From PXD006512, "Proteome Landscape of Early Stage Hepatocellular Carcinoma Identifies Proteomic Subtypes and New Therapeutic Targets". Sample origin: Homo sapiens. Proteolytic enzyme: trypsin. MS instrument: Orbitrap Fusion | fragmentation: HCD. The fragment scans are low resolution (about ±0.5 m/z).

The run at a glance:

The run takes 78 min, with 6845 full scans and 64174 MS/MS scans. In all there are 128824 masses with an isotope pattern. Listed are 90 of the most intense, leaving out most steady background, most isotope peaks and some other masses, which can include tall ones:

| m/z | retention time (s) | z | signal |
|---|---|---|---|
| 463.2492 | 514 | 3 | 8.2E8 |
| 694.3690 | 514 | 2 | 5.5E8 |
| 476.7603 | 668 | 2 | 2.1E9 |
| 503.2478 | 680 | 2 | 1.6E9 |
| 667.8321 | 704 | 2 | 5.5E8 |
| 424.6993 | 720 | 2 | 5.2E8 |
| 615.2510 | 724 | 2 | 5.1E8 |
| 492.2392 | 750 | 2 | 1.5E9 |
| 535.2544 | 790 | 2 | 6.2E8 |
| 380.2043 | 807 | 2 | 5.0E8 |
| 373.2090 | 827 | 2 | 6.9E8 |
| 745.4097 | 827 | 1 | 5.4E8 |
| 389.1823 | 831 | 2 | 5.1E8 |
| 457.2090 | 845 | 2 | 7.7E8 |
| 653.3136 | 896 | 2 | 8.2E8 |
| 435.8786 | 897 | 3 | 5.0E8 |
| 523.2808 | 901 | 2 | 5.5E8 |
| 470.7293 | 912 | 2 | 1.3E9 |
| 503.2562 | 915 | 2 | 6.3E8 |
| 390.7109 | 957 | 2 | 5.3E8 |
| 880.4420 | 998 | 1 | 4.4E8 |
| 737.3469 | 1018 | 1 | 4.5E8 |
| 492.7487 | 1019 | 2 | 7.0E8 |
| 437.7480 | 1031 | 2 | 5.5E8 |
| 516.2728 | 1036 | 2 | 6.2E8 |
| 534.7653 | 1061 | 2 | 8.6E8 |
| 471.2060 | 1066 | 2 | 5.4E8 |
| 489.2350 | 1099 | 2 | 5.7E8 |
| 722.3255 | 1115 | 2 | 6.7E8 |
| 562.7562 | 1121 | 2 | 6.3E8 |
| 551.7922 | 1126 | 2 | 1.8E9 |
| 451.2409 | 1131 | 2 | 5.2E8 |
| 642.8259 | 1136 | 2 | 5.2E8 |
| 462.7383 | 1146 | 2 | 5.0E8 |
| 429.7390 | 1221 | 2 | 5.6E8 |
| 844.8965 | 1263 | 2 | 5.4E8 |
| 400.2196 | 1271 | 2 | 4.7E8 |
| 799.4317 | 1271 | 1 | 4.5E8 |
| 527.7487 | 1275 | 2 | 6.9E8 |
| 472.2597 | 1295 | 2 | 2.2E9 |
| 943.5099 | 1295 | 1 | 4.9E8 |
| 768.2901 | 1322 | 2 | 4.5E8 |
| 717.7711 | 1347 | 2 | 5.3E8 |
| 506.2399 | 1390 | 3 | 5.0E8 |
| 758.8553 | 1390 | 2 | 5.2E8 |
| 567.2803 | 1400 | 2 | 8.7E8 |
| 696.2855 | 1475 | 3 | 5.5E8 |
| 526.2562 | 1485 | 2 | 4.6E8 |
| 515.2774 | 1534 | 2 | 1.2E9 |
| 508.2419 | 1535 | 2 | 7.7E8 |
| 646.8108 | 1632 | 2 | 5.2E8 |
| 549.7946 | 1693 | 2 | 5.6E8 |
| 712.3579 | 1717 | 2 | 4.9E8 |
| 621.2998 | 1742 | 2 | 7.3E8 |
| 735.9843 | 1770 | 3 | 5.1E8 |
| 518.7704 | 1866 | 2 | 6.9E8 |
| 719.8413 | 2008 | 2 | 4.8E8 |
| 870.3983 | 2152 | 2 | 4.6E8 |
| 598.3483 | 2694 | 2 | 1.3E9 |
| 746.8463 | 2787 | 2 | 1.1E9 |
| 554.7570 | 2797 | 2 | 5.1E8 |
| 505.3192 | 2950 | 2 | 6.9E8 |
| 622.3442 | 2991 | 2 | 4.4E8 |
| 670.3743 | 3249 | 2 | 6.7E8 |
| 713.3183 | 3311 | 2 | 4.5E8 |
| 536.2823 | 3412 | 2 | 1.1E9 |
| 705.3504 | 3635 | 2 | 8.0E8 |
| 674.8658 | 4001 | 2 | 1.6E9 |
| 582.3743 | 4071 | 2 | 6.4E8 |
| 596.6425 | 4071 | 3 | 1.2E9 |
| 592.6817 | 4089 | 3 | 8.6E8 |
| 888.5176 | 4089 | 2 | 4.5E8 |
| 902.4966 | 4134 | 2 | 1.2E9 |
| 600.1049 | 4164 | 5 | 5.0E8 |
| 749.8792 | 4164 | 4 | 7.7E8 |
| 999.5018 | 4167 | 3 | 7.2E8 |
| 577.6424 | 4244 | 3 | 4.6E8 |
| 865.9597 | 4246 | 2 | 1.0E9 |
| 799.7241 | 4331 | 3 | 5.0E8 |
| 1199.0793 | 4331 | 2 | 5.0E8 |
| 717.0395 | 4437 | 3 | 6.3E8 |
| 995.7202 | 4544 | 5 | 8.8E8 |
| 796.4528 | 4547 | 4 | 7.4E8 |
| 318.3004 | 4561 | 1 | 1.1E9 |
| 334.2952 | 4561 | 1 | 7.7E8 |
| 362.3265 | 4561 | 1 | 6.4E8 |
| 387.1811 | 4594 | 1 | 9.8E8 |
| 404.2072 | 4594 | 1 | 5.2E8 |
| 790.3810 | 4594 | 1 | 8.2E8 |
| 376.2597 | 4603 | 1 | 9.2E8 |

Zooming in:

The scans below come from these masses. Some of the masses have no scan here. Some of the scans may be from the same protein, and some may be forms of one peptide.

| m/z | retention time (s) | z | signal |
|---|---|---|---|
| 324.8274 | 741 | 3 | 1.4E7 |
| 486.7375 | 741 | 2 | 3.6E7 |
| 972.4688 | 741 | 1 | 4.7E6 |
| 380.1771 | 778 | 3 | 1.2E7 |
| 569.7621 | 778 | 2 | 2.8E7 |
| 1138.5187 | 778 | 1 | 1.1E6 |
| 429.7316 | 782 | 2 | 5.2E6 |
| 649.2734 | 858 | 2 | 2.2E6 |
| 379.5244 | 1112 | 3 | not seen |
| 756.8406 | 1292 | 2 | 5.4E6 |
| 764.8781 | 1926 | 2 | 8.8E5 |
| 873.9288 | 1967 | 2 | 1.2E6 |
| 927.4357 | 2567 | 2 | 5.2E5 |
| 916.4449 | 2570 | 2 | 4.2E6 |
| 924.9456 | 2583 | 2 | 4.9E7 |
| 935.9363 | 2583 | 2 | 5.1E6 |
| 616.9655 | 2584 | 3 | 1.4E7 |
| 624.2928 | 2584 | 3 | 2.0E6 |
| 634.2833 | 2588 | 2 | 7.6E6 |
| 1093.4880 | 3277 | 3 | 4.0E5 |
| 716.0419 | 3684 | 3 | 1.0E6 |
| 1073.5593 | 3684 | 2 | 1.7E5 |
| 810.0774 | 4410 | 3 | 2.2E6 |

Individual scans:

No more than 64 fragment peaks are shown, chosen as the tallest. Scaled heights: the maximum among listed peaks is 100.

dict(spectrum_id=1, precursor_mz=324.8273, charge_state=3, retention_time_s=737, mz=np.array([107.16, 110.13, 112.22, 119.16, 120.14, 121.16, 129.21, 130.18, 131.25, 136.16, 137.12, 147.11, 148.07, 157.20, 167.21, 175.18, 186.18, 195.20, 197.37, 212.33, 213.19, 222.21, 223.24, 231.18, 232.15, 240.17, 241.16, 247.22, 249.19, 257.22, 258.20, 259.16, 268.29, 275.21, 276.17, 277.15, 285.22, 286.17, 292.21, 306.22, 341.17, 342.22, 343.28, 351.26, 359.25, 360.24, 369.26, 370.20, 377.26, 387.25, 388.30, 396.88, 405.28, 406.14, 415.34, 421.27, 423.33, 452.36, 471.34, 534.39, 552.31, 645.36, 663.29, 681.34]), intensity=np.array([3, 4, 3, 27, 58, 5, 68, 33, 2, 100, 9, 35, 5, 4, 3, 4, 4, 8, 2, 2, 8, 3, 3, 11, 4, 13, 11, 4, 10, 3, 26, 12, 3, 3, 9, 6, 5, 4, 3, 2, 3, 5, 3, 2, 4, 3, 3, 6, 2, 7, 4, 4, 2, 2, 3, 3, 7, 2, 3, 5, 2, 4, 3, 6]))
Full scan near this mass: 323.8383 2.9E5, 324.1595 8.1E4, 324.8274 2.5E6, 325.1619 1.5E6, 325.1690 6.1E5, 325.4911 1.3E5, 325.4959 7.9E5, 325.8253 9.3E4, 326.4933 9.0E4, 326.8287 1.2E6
Peptide matches:
  YKEEFEK 0.90
Fragment ions: 120.14 -> immonium F, 129.21 -> y1-H2O+, 136.16 -> immonium Y, 147.11 -> y1+, 258.20 -> y2-H2O+, 276.17 -> y2+, 292.21 -> b2+, 421.27 -> b3+, 423.33 -> y3+, 552.31 -> y4+, 681.34 -> y5+

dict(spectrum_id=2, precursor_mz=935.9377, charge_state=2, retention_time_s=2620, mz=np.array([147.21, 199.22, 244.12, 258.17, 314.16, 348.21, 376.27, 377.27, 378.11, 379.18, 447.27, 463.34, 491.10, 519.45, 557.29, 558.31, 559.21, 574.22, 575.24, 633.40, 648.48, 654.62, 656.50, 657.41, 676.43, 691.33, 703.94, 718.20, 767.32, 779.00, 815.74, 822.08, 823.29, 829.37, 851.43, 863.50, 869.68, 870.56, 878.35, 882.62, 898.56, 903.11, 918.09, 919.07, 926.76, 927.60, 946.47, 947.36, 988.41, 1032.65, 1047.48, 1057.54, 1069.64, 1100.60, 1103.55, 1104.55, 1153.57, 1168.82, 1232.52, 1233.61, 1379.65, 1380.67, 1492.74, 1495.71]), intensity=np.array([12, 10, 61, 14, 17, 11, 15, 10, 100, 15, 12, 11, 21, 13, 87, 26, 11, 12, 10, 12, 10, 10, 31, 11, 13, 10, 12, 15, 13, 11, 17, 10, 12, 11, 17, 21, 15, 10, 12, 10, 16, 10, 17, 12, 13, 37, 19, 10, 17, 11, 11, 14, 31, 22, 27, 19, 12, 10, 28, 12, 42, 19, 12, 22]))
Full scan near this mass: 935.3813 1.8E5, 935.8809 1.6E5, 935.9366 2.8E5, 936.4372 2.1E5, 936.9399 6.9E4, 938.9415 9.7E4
Peptide matches:
  DQTDDQVTIDSALATQK + a sodium ion in place of a proton (+21.982 Da) (site open) 0.90
Fragment ions: 147.21 -> y1+, 244.12 -> b2+, 258.17 -> y2-NH3+, 376.27 -> y3+, 447.27 -> y4+, 557.29 -> b5-H2O+, 1069.64 -> y10+, 1153.57 -> b10+, 1168.82 -> y11+, 1495.71 -> b14+

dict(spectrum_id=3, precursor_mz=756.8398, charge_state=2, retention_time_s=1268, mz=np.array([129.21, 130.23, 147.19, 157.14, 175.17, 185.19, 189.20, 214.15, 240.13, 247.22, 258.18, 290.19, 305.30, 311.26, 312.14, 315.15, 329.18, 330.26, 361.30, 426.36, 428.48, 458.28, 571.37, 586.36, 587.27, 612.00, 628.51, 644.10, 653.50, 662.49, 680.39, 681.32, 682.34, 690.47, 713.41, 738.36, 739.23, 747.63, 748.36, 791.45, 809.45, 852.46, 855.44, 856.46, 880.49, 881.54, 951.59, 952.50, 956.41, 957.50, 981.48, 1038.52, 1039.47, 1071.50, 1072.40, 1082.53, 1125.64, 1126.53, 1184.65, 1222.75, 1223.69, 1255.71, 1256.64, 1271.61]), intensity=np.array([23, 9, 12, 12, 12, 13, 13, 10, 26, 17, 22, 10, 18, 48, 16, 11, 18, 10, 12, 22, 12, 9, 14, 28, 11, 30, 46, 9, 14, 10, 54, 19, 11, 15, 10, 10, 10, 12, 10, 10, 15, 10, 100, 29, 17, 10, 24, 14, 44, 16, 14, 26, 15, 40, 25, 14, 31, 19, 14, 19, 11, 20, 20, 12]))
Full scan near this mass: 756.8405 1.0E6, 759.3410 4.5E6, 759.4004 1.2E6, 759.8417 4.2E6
Peptide matches:
  EQALDTPGDC(cam)PPGR 0.98
Fragment ions: 157.14 -> y1-H2O+, 175.17 -> y1+, 214.15 -> y2-H2O+, 240.13 -> b2-H2O+, 258.18 -> b2+, 311.26 -> y3-H2O+ or b3-H2O+, 329.18 -> b3+ or y3+, 426.36 -> y4+, 428.48 -> y8++, 586.36 -> y5+, 587.27 -> y5+ isotope, 628.51 -> y12++, 738.36 -> b7-NH3+, 855.44 -> y8+, 856.46 -> y8+ isotope, 956.41 -> y9+, 957.50 -> y9+ isotope, 1071.50 -> y10+, 1072.40 -> y10+ isotope, 1184.65 -> y11+, 1255.71 -> y12+, 1256.64 -> y12+ isotope

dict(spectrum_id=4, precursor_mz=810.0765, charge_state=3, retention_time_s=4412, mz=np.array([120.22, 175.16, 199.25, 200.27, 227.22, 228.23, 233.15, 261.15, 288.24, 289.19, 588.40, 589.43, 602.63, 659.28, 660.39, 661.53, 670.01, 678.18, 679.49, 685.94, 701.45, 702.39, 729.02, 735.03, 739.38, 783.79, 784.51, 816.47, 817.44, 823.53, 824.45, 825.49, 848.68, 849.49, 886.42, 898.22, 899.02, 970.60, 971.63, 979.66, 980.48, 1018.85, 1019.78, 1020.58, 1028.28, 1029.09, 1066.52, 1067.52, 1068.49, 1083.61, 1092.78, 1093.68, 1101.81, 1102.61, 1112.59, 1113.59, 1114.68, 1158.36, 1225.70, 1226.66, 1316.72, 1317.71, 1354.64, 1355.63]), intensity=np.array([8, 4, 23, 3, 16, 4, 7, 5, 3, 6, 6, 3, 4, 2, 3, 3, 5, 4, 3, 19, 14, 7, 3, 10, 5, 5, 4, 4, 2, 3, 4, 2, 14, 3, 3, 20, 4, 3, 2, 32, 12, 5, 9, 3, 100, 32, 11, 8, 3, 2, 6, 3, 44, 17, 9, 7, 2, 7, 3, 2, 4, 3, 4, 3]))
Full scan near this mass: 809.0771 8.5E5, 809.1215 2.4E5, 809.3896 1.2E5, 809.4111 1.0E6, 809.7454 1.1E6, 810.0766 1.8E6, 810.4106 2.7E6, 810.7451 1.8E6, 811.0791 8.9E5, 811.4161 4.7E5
Peptide matches:
  LIFPYVELDLHSYDLGIENR with a sodium ion in place of a proton (+21.982 Da) (unlocalised) 0.90
Fragment ions: 120.22 -> immonium F, 175.16 -> y1+, 199.25 -> a2+, 227.22 -> b2+, 289.19 -> y2+, 588.40 -> y5+, 685.94 -> y17+++, 701.45 -> y6+, 702.39 -> y6+ isotope, 735.03 -> y18+++, 816.47 -> y7+, 817.44 -> y7+ isotope, 848.68 -> y14++, 898.22 -> y15++, 979.66 -> y16++ or y8+, 1019.78 -> y17-NH3++, 1028.28 -> y17++, 1066.52 -> y9+, 1067.52 -> y9+ isotope, 1101.81 -> y18++, 1112.59 -> b9+, 1113.59 -> b9+ isotope, 1158.36 -> y19++, 1225.70 -> b10+, 1226.66 -> b10+ isotope, 1316.72 -> y11+, 1317.71 -> y11+ isotope

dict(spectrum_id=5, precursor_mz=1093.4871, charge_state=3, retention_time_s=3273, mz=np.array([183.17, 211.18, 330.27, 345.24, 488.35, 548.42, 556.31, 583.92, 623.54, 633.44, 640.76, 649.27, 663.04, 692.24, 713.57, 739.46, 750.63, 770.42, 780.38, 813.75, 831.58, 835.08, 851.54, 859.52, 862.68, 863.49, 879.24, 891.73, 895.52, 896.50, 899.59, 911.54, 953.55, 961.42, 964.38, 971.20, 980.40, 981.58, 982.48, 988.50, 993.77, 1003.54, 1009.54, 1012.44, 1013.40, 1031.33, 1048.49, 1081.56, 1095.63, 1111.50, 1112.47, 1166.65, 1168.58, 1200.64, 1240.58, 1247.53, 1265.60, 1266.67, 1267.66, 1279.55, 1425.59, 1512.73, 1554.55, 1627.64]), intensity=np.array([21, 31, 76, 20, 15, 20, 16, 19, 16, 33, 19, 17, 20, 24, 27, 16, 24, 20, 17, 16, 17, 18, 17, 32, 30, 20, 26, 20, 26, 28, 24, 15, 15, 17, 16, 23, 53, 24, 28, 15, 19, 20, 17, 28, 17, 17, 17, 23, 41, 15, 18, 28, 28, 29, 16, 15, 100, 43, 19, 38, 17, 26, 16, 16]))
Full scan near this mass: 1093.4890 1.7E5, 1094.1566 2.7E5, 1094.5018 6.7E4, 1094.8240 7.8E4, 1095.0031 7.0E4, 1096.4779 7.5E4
Peptide matches:
  KPADDQDPIDALSGDLDSC(cam)PSTTETSQN(deam)TAK 0.75
  KPADDQDPIDALSGDLDSC(cam)PSTTETSQ(deam)NTAK 0.15
The peaks do not settle the modification site.
Fragment ions (first sequence): 548.42 -> b10++, 583.92 -> b11++, 633.44 -> y12++, 649.27 -> y6+, 713.57 -> y13++, 750.63 -> y7+, 770.42 -> b7+, 879.24 -> y8+, 980.40 -> y9+, 981.58 -> y9+ isotope, 1081.56 -> y10+, 1095.63 -> b10+, 1166.65 -> b11+, 1168.58 -> y11+, 1200.64 -> b23++, 1247.53 -> y12-H2O+, 1265.60 -> y12+, 1266.67 -> y12+ isotope, 1279.55 -> b12+, 1425.59 -> y13+, 1512.73 -> y14+, 1627.64 -> y15+

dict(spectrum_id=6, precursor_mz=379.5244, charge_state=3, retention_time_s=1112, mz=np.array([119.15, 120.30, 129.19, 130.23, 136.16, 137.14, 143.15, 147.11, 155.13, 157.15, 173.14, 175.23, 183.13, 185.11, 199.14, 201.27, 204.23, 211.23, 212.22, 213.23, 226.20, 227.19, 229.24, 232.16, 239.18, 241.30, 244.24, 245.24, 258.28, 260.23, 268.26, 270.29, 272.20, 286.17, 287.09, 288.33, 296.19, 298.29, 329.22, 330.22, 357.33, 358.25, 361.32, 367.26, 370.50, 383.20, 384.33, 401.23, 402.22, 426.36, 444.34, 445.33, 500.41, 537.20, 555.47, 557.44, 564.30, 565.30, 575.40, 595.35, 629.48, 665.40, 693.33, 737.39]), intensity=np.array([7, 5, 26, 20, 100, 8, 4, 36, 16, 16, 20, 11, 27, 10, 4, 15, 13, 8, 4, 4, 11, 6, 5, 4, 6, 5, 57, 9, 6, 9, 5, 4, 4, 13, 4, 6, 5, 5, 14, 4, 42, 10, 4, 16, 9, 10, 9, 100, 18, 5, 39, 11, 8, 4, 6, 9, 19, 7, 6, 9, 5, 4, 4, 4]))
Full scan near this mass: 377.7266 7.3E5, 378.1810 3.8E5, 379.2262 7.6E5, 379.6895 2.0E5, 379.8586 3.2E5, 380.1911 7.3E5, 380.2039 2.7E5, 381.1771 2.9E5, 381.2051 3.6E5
Peptide matches:
  REDYESLPK 0.99
Fragment ions: 129.19 -> a1+ or y1-H2O+, 136.16 -> immonium Y, 147.11 -> y1+, 201.27 -> b3++, 226.20 -> y2-H2O+, 244.24 -> y2+, 258.28 -> a2+, 268.26 -> b2-H2O+, 286.17 -> b2+, 357.33 -> y3+, 358.25 -> y3+ isotope, 383.20 -> b3-H2O+, 401.23 -> b3+, 402.22 -> b3+ isotope, 444.34 -> y4+, 445.33 -> y4+ isotope, 564.30 -> b4+, 565.30 -> b4+ isotope, 693.33 -> b5+

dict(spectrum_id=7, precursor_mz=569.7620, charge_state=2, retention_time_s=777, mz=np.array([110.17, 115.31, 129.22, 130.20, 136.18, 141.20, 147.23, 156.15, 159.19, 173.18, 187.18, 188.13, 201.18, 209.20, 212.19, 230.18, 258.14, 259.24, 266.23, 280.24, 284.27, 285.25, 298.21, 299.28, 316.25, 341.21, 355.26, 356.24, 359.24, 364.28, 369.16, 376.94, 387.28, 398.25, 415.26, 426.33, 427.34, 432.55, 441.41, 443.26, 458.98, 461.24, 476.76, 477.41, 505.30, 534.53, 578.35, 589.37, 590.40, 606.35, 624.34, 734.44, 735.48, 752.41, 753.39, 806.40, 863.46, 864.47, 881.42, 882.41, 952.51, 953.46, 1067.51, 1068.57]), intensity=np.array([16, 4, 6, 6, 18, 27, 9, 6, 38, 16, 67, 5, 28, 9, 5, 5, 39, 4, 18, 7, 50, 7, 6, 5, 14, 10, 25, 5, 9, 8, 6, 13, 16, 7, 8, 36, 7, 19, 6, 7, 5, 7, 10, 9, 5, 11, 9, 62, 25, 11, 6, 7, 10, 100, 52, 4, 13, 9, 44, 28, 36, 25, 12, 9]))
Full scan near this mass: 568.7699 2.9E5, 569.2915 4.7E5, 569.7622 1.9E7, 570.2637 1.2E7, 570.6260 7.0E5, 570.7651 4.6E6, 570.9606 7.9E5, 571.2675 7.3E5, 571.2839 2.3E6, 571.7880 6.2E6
Peptide matches:
  ADAEYYAAHK 0.99
Fragment ions: 110.17 -> immonium H, 129.22 -> y1-H2O+, 136.18 -> immonium Y, 147.23 -> y1+, 159.19 -> a2+, 187.18 -> b2+, 230.18 -> a3+, 258.14 -> b3+, 266.23 -> y2-H2O+, 284.27 -> y2+, 355.26 -> y3+, 356.24 -> y3+ isotope, 359.24 -> a4+, 369.16 -> b4-H2O+, 376.94 -> y6++, 387.28 -> b4+, 426.33 -> y4+, 427.34 -> y4+ isotope, 441.41 -> y7++, 476.76 -> y8++, 534.53 -> y9++, 589.37 -> y5+, 590.40 -> y5+ isotope, 734.44 -> y6-H2O+, 735.48 -> y6-NH3+, 752.41 -> y6+, 753.39 -> y6+ isotope, 863.46 -> y7-H2O+, 881.42 -> y7+, 882.41 -> y7+ isotope, 952.51 -> y8+, 953.46 -> y8+ isotope, 1067.51 -> y9+, 1068.57 -> y9+ isotope

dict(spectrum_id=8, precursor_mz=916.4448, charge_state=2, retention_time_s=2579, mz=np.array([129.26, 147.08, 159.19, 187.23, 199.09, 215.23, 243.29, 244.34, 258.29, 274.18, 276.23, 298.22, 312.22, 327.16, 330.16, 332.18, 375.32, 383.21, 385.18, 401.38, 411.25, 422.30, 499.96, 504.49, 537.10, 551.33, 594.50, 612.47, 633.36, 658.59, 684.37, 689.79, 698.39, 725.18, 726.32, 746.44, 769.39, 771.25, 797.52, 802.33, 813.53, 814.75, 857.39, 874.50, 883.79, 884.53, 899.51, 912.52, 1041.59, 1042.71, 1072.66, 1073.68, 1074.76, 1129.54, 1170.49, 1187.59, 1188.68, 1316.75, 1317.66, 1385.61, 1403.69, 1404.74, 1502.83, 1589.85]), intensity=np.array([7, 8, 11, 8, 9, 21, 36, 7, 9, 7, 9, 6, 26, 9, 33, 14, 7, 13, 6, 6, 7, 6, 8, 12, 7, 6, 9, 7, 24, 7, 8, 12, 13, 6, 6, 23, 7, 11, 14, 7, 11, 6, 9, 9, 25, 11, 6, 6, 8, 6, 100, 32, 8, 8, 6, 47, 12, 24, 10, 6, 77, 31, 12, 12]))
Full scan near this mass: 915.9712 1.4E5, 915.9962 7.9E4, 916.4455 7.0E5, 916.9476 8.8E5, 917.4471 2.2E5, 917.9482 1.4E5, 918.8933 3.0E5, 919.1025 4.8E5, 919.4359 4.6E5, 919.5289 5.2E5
Peptide matches:
  LESVSEDPTQLEEVEK 0.99
Fragment ions: 129.26 -> y1-H2O+, 147.08 -> y1+, 215.23 -> a2+, 243.29 -> b2+, 258.29 -> y2-H2O+, 276.23 -> y2+, 312.22 -> b3-H2O+, 330.16 -> b3+, 375.32 -> y3+, 401.38 -> a4+, 411.25 -> b4-H2O+, 504.49 -> y4+, 537.10 -> y9++, 594.50 -> y10++, 633.36 -> y5+, 746.44 -> y6+, 857.39 -> b8+, 874.50 -> y7+, 1072.66 -> y9+, 1073.68 -> y9+ isotope, 1187.59 -> y10+, 1188.68 -> y10+ isotope, 1316.75 -> y11+, 1317.66 -> y11+ isotope, 1385.61 -> y12-H2O+, 1403.69 -> y12+, 1404.74 -> y12+ isotope, 1502.83 -> y13+, 1589.85 -> y14+

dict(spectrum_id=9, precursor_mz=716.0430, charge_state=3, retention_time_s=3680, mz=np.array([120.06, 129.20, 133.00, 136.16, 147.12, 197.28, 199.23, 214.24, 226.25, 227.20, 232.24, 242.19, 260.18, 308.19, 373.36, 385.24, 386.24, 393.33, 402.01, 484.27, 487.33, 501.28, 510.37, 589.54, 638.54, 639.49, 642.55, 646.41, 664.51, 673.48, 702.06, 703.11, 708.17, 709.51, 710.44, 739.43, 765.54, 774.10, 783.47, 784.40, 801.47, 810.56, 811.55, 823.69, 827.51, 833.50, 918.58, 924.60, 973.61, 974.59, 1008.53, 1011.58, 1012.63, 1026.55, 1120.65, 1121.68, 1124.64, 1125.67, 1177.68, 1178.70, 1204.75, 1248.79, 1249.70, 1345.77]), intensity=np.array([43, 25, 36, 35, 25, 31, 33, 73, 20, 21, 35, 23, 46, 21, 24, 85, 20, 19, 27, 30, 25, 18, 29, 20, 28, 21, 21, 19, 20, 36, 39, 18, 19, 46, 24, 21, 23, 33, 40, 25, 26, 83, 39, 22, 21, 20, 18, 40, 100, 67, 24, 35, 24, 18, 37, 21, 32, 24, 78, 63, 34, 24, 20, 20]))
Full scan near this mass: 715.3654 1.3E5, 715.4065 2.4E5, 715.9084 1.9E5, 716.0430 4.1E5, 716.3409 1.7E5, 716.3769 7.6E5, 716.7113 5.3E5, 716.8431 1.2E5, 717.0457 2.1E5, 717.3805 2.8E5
Peptide matches:
  QIC(cam)VVGSGPAGFYTAQHLLK 0.99
Fragment ions: 120.06 -> immonium F, 129.20 -> y1-H2O+, 136.16 -> immonium Y, 147.12 -> y1+, 214.24 -> a2+, 242.19 -> b2+, 260.18 -> y2+, 373.36 -> y3+, 385.24 -> b3-NH3+, 386.24 -> b3-NH3+ isotope, 393.33 -> y10+++, 484.27 -> b4-NH3+, 487.33 -> y8++, 501.28 -> b4+, 510.37 -> y4+, 589.54 -> y10++, 638.54 -> y5+, 664.51 -> y12-H2O++, 673.48 -> y12++, 702.06 -> y13++, 709.51 -> y6+, 710.44 -> y6+ isotope, 774.10 -> y15++, 783.47 -> b8-H2O+, 801.47 -> b8+, 810.56 -> y7+, 811.55 -> y7+ isotope, 823.69 -> y16++, 973.61 -> y8+, 974.59 -> y8+ isotope, 1008.53 -> b11-H2O+, 1026.55 -> b11+, 1120.65 -> y9+, 1121.68 -> y9+ isotope, 1177.68 -> y10+, 1178.70 -> y10+ isotope, 1248.79 -> y11+, 1249.70 -> y11+ isotope, 1345.77 -> y12+

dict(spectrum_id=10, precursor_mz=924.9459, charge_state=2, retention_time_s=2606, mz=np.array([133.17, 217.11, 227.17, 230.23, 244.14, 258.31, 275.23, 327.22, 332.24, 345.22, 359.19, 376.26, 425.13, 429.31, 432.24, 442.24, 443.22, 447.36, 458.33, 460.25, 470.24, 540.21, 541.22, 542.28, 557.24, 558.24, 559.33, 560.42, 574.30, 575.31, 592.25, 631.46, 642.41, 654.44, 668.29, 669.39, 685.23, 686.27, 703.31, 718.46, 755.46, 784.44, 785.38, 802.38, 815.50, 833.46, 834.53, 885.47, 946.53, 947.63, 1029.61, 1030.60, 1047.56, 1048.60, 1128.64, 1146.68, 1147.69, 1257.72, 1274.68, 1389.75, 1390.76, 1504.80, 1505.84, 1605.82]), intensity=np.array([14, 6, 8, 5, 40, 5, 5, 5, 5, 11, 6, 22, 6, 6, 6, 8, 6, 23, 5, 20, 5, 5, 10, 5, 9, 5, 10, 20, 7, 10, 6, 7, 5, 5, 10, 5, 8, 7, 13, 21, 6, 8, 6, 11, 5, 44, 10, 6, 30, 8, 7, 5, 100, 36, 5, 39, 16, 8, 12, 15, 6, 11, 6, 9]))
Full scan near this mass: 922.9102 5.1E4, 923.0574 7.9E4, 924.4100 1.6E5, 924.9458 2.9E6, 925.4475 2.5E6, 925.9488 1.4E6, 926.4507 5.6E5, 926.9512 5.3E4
Against scan 2, this peptide measures about 21.98 Da lighter. Recurring here: scan 2's b2+, y3+ and y4+. Moved by the same mass: scan 2's y10+ to 1047.56, y11+ to 1146.68.
Peptide matches:
  DQTDDQVTIDSALATQK 0.99
Fragment ions: 227.17 -> b2-NH3+, 244.14 -> b2+, 258.31 -> y2-NH3+, 275.23 -> y2+, 327.22 -> b3-H2O+, 345.22 -> b3+, 359.19 -> y3-NH3+, 376.26 -> y3+, 429.31 -> y4-H2O+, 432.24 -> a4+, 442.24 -> b4-H2O+, 447.36 -> y4+, 460.25 -> b4+, 557.24 -> b5-H2O+, 560.42 -> y5+, 575.31 -> b5+, 631.46 -> y6+, 685.23 -> b6-H2O+, 703.31 -> b6+, 718.46 -> y7+, 784.44 -> b7-H2O+, 802.38 -> b7+, 815.50 -> y8-H2O+, 833.46 -> y8+, 834.53 -> y8+ isotope, 885.47 -> b8-H2O+, 946.53 -> y9+, 947.63 -> y9+ isotope, 1029.61 -> y10-H2O+, 1047.56 -> y10+, 1048.60 -> y10+ isotope, 1128.64 -> y11-H2O+, 1146.68 -> y11+, 1147.69 -> y11+ isotope, 1257.72 -> y12-NH3+, 1274.68 -> y12+, 1389.75 -> y13+, 1390.76 -> y13+ isotope, 1504.80 -> y14+, 1505.84 -> y14+ isotope, 1605.82 -> y15+

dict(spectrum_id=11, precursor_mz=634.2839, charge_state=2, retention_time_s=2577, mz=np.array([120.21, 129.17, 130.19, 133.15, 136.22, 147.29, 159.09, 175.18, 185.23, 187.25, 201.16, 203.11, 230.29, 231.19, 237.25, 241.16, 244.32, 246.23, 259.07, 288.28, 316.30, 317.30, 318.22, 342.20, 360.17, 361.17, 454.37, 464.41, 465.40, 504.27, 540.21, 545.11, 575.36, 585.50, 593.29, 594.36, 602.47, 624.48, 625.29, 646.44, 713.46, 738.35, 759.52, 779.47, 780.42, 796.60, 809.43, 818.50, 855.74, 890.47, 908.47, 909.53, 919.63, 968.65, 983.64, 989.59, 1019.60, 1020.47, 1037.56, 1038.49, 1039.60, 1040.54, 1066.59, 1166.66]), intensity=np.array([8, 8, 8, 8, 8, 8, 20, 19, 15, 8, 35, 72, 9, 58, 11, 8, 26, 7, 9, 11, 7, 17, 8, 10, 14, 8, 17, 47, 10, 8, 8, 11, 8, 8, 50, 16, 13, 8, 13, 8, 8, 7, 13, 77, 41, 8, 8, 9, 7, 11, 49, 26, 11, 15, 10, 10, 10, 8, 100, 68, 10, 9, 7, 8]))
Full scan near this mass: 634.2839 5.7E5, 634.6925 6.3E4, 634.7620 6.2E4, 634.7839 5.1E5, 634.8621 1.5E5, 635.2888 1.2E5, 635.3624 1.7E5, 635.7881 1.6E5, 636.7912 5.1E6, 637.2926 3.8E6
Peptide matches:
  TEEEWEFAAR 0.99
Fragment ions: 120.21 -> immonium F, 159.09 -> immonium W, 175.18 -> y1+, 203.11 -> a2+, 231.19 -> b2+, 246.23 -> y2+, 317.30 -> y3+, 342.20 -> b3-H2O+, 360.17 -> b3+, 464.41 -> y4+, 465.40 -> y4+ isotope, 593.29 -> y5+, 594.36 -> y5+ isotope, 625.29 -> p-H2O++, 779.47 -> y6+, 780.42 -> y6+ isotope, 890.47 -> y7-H2O+, 908.47 -> y7+, 909.53 -> y7+ isotope, 1037.56 -> y8+, 1038.49 -> y8+ isotope, 1166.66 -> y9+

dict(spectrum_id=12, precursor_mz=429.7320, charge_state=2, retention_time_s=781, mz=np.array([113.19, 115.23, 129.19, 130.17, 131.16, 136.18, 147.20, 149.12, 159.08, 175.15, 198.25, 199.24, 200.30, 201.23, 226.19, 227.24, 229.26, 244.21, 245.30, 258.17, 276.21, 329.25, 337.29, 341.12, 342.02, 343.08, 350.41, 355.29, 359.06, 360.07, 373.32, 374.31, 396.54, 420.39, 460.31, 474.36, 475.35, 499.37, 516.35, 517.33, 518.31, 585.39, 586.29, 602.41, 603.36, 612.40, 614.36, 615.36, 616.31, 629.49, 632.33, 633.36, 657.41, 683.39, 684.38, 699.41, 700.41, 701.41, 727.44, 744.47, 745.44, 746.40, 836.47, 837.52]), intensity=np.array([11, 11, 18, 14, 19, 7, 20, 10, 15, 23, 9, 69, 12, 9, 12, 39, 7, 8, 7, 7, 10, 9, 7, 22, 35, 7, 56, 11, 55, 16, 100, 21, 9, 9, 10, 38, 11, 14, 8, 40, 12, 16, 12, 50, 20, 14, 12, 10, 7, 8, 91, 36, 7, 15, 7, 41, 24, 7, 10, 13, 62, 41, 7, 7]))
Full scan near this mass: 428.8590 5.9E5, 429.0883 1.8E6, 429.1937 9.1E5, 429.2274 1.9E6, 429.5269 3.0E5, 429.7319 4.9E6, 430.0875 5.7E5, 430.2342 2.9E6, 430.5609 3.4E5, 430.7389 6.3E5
Peptide matches:
  GTPQDLAR with an M+1 precursor 0.35
  PEDLEKK 0.20
  EPDLEKK 0.15
  something unlisted 0.30
Fragment ions (first sequence): 131.16 -> a2+, 159.08 -> b2+, 175.15 -> y1+, 350.41 -> y6++, 420.39 -> p-H2O++, 474.36 -> y4+, 475.35 -> y4+ isotope, 499.37 -> b5+, 585.39 -> y5-NH3+, 602.41 -> y5+, 603.36 -> y5+ isotope, 612.40 -> b6+, 683.39 -> b7+, 684.38 -> b7+ isotope, 699.41 -> y6+, 700.41 -> y6+ isotope

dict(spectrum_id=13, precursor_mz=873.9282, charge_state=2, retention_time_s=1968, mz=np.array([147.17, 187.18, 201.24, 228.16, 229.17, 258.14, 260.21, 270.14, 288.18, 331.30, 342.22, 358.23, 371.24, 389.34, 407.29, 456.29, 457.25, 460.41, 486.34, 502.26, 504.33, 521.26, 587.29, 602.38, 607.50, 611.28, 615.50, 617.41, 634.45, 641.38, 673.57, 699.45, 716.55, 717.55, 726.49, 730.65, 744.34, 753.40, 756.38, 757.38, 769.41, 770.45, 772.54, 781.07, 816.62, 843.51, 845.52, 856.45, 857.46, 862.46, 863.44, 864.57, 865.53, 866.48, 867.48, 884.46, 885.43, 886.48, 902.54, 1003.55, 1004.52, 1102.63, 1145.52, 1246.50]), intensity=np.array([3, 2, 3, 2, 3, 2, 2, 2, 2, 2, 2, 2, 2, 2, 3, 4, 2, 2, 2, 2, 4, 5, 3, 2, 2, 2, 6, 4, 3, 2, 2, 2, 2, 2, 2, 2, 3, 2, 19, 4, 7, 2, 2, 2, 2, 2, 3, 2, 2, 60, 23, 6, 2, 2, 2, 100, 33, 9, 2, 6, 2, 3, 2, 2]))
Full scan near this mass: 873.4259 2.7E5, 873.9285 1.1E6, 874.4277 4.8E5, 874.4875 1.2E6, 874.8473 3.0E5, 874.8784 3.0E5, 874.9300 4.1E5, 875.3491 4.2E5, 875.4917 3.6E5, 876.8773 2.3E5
Peptide matches:
  DATNDQVTK(cam)DAAEAIK 0.70
  something unlisted 0.30
Fragment ions: 147.17 -> y1+, 270.14 -> b3-H2O+, 288.18 -> b3+, 331.30 -> y3+, 602.38 -> y6+, 617.41 -> a6+, 673.57 -> y12++, 699.45 -> y7-H2O+, 717.55 -> y7+, 744.34 -> b7+, 781.07 -> y14++, 845.52 -> b8+, 884.46 -> y8-H2O+, 885.43 -> y8-H2O+ isotope, 1003.55 -> y9+, 1004.52 -> y9+ isotope, 1102.63 -> y10+, 1145.52 -> b10+

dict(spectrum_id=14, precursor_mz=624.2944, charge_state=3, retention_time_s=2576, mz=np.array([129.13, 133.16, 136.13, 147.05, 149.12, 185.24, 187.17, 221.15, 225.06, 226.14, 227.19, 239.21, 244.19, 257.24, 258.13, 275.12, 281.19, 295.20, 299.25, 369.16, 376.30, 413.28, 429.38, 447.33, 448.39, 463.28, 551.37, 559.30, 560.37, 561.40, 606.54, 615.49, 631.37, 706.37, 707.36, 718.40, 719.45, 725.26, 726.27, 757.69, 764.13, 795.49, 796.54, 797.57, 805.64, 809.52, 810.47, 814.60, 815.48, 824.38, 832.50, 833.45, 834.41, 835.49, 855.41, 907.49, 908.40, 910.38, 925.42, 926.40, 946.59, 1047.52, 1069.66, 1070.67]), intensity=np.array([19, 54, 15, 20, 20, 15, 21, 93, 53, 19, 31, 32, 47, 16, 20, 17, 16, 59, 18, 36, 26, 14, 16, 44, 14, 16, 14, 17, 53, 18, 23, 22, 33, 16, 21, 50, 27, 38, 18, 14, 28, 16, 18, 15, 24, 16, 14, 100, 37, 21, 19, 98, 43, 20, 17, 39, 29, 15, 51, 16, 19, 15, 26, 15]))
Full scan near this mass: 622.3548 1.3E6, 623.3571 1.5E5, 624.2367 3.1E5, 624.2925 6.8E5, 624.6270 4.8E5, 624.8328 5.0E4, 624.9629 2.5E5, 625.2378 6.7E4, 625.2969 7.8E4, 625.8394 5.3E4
Same neutral mass as scan 2, at another charge. A modification may sit on another residue here, which would move the fragments between the two sites. The peaks in common include that scan's b2+, y1+, y3+ and y4+.
Peptide matches:
  DQTDDQVTIDSALATQK and a sodium ion in place of a proton (+21.982 Da), position not fixed by the fragments 0.90
Fragment ions: 129.13 -> y1-H2O+, 147.05 -> y1+, 244.19 -> b2+, 258.13 -> y2-NH3+, 275.12 -> y2+, 376.30 -> y3+, 447.33 -> y4+, 448.39 -> y4+ isotope, 463.28 -> b8++, 560.37 -> y5+, 561.40 -> y5+ isotope, 631.37 -> y6+, 706.37 -> y13++, 718.40 -> y7+, 719.45 -> y7+ isotope, 725.26 -> b6+, 726.27 -> b6+ isotope, 764.13 -> y14++, 814.60 -> y15++, 824.38 -> b7+, 833.45 -> y8+, 834.41 -> y8+ isotope, 925.42 -> b8+, 926.40 -> b8+ isotope, 946.59 -> y9+, 1047.52 -> y10+

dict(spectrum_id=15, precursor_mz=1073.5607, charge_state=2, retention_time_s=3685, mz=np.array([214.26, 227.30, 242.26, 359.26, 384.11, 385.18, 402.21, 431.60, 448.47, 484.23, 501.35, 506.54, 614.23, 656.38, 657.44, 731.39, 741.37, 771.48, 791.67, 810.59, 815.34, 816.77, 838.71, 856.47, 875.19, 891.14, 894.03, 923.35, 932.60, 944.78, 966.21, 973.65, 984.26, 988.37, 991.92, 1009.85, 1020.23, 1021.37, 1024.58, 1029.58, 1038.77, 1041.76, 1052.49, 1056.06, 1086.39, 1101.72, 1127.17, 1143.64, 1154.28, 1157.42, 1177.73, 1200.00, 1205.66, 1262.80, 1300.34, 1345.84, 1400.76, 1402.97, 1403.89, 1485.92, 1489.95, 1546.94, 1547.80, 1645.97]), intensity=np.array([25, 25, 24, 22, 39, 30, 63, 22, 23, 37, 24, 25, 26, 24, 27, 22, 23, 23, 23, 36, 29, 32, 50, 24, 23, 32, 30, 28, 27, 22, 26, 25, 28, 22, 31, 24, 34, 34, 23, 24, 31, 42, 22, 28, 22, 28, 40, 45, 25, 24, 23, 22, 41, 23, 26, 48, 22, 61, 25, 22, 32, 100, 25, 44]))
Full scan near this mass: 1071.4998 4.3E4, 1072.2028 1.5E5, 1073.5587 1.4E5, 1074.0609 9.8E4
The same neutral mass as scan 9, at another charge and at about the same time. The peaks in common include that scan's b2+, b4+, y7+, y8+, y10+ and y12+.
Peptide matches:
  QIC(cam)VVGSGPAGFYTAQHLLK 0.99
Fragment ions: 214.26 -> a2+, 242.26 -> b2+, 402.21 -> b3+, 484.23 -> b4-NH3+, 501.35 -> b4+, 657.44 -> b6+, 810.59 -> y7+, 973.65 -> y8+, 1009.85 -> y19++, 1177.73 -> y10+, 1345.84 -> y12+, 1402.97 -> y13+, 1403.89 -> y13+ isotope, 1489.95 -> y14+, 1546.94 -> y15+, 1547.80 -> y15+ isotope, 1645.97 -> y16+

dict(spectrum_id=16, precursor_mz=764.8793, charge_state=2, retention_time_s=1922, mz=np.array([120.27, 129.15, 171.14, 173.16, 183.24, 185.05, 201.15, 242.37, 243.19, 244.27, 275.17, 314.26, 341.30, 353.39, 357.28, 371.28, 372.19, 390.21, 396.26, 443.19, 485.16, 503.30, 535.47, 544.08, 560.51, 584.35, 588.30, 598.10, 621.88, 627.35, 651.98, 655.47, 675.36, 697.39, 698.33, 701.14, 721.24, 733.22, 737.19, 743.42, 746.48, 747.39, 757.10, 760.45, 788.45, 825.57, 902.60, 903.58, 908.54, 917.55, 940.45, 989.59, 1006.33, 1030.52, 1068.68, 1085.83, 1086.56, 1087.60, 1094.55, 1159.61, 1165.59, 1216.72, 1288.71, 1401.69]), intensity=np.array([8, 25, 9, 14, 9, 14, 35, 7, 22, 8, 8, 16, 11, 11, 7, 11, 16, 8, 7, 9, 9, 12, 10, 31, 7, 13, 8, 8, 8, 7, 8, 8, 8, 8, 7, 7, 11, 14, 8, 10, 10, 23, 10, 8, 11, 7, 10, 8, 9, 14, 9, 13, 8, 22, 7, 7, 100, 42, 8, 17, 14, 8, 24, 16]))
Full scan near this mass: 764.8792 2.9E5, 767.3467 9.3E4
Peptide matches:
  EALEPSGENVIQ(deam)NK 0.50
  EALEPSGENVIQN(deam)K 0.45
The peaks do not settle the modification site.
Fragment ions (first sequence): 129.15 -> y1-H2O+, 173.16 -> a2+, 183.24 -> b2-H2O+, 201.15 -> b2+, 243.19 -> y2-H2O+, 314.26 -> b3+, 372.19 -> y3-H2O+, 390.21 -> y3+, 443.19 -> b4+, 503.30 -> y4+, 544.08 -> y10++, 584.35 -> y5-H2O+, 627.35 -> b6+, 902.60 -> y8+, 989.59 -> y9+, 1068.68 -> y10-H2O+, 1086.56 -> y10+, 1087.60 -> y10+ isotope

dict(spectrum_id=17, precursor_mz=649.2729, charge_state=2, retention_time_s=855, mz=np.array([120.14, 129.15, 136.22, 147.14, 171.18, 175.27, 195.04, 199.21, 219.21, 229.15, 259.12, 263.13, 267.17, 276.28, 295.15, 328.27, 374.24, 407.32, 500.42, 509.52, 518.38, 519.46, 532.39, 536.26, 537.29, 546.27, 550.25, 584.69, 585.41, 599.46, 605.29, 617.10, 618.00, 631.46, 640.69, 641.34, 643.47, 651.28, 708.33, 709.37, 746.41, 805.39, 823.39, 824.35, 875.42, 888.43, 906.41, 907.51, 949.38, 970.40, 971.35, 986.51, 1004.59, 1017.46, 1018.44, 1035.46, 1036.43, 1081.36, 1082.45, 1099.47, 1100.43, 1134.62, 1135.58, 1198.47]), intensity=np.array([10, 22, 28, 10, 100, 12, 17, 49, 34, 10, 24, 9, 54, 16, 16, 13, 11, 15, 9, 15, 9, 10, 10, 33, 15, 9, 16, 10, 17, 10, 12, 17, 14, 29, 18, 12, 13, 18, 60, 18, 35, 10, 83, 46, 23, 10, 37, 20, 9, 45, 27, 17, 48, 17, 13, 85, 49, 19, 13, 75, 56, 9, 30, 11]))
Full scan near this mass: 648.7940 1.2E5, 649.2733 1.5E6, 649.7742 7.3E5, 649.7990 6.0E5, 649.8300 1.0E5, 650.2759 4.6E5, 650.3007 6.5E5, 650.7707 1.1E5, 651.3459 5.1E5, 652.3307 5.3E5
Peptide matches:
  VVEM(ox)DGDEMTR 0.99
Fragment ions: 171.18 -> a2+, 175.27 -> y1+, 199.21 -> b2+, 276.28 -> y2+, 328.27 -> b3+, 407.32 -> y3+, 536.26 -> y4+, 537.29 -> y4+ isotope, 550.25 -> y9++, 651.28 -> y5+, 708.33 -> y6+, 709.37 -> y6+ isotope, 805.39 -> y7-H2O+, 823.39 -> y7+, 824.35 -> y7+ isotope, 970.40 -> y8+, 971.35 -> y8+ isotope, 1099.47 -> y9+, 1100.43 -> y9+ isotope, 1198.47 -> y10+

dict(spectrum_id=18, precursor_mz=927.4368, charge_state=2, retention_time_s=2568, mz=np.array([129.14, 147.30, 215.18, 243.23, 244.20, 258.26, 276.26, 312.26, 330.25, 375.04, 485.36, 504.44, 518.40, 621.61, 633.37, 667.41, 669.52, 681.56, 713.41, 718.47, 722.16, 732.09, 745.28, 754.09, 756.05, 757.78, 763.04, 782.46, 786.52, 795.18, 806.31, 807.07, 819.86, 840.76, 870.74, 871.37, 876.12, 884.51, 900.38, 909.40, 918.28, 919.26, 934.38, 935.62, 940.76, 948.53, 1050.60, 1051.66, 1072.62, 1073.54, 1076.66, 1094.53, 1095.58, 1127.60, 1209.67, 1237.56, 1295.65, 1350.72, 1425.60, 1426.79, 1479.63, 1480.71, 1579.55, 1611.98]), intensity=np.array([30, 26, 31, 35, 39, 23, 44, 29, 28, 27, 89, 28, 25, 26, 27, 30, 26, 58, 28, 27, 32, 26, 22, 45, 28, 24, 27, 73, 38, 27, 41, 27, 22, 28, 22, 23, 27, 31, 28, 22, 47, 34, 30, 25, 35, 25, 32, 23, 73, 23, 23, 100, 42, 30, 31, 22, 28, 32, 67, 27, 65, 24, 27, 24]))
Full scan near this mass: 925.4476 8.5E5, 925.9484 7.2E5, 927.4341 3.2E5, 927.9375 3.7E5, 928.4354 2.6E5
Relative to scan 8, this peptide measures about 21.98 Da heavier. The peaks in common include that scan's b2+, b3+, y1+, y2+, y4+, y5+ and y9+. Shifted by that mass: that scan's y12+ to 1425.60, y14+ to 1611.98.
Peptide matches:
  LESVSEDPTQLEEVEK, carrying a sodium ion in place of a proton (+21.982 Da) at an undetermined site 0.90
Fragment ions: 129.14 -> y1-H2O+, 147.30 -> y1+, 215.18 -> a2+, 243.23 -> b2+, 258.26 -> y2-H2O+, 276.26 -> y2+, 312.26 -> b3-H2O+, 330.25 -> b3+, 504.44 -> y4+, 633.37 -> y5+, 667.41 -> b6+, 713.41 -> y12++, 763.04 -> y13++, 782.46 -> b7+, 806.31 -> y14++, 918.28 -> p-H2O++, 1072.62 -> y9+, 1073.54 -> y9+ isotope, 1350.72 -> b12+, 1425.60 -> y12+, 1426.79 -> y12+ isotope, 1479.63 -> b13+, 1480.71 -> b13+ isotope, 1611.98 -> y14+

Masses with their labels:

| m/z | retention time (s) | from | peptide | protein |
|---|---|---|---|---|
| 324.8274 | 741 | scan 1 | YKEEFEK | LASP1 |
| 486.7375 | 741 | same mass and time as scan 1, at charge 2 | YKEEFEK | LASP1 |
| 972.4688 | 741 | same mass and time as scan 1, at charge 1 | YKEEFEK | LASP1 |
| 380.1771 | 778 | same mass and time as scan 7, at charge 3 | ADAEYYAAHK | ERLIN1 |
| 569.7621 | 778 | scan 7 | ADAEYYAAHK | ERLIN1 |
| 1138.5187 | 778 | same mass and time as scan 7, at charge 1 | ADAEYYAAHK | ERLIN1 |
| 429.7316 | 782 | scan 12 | GTPQDLAR with an M+1 precursor (only a guess) | TLN1, if the peptide is right |
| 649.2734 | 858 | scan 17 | VVEM(ox)DGDEMTR | IDH2 |
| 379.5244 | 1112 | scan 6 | REDYESLPK | SAMHD1 |
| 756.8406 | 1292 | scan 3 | EQALDTPGDC(cam)PPGR | TMEM175 |
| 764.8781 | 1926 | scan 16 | EALEPSGENVIQ(deam)NK (site uncertain) | ERLIN1 |
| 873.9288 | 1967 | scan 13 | DATNDQVTK(cam)DAAEAIK (uncertain) | IDH1, if the peptide is right |
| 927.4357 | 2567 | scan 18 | LESVSEDPTQLEEVEK and a sodium ion in place of a proton (+21.982 Da), position not fixed by the fragments | SCYL1 |
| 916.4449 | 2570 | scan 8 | LESVSEDPTQLEEVEK | SCYL1 |
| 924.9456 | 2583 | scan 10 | DQTDDQVTIDSALATQK | IDH2 |
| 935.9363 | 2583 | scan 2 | DQTDDQVTIDSALATQK with a sodium ion in place of a proton (+21.982 Da); the site is not settled | IDH2 |
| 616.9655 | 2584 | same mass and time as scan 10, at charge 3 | DQTDDQVTIDSALATQK | IDH2 |
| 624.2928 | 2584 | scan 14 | DQTDDQVTIDSALATQK + a sodium ion in place of a proton (+21.982 Da) (site open) | IDH2 |
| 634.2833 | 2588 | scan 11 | TEEEWEFAAR | SUMF2 |
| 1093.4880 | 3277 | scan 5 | KPADDQDPIDALSGDLDSC(cam)PSTTETSQN(deam)TAK (site uncertain) | CAST |
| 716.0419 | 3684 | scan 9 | QIC(cam)VVGSGPAGFYTAQHLLK | FDXR |
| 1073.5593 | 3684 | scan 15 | QIC(cam)VVGSGPAGFYTAQHLLK | FDXR |
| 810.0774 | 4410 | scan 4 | LIFPYVELDLHSYDLGIENR and a sodium ion in place of a proton (+21.982 Da), position not fixed by the fragments | IDH1 |

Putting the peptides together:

- Scans 2, 10, 14 and 17: 2 peptides of Isocitrate dehydrogenase [NADP], mitochondrial (IDH2, P48735). These scans cover residues 50-60 and 90-106 of its 452 residues.
- Scans 7 and 16: 2 peptides of Erlin-1 (ERLIN1, O75477). These scans cover residues 260-269 and 331-344 of its 348 residues.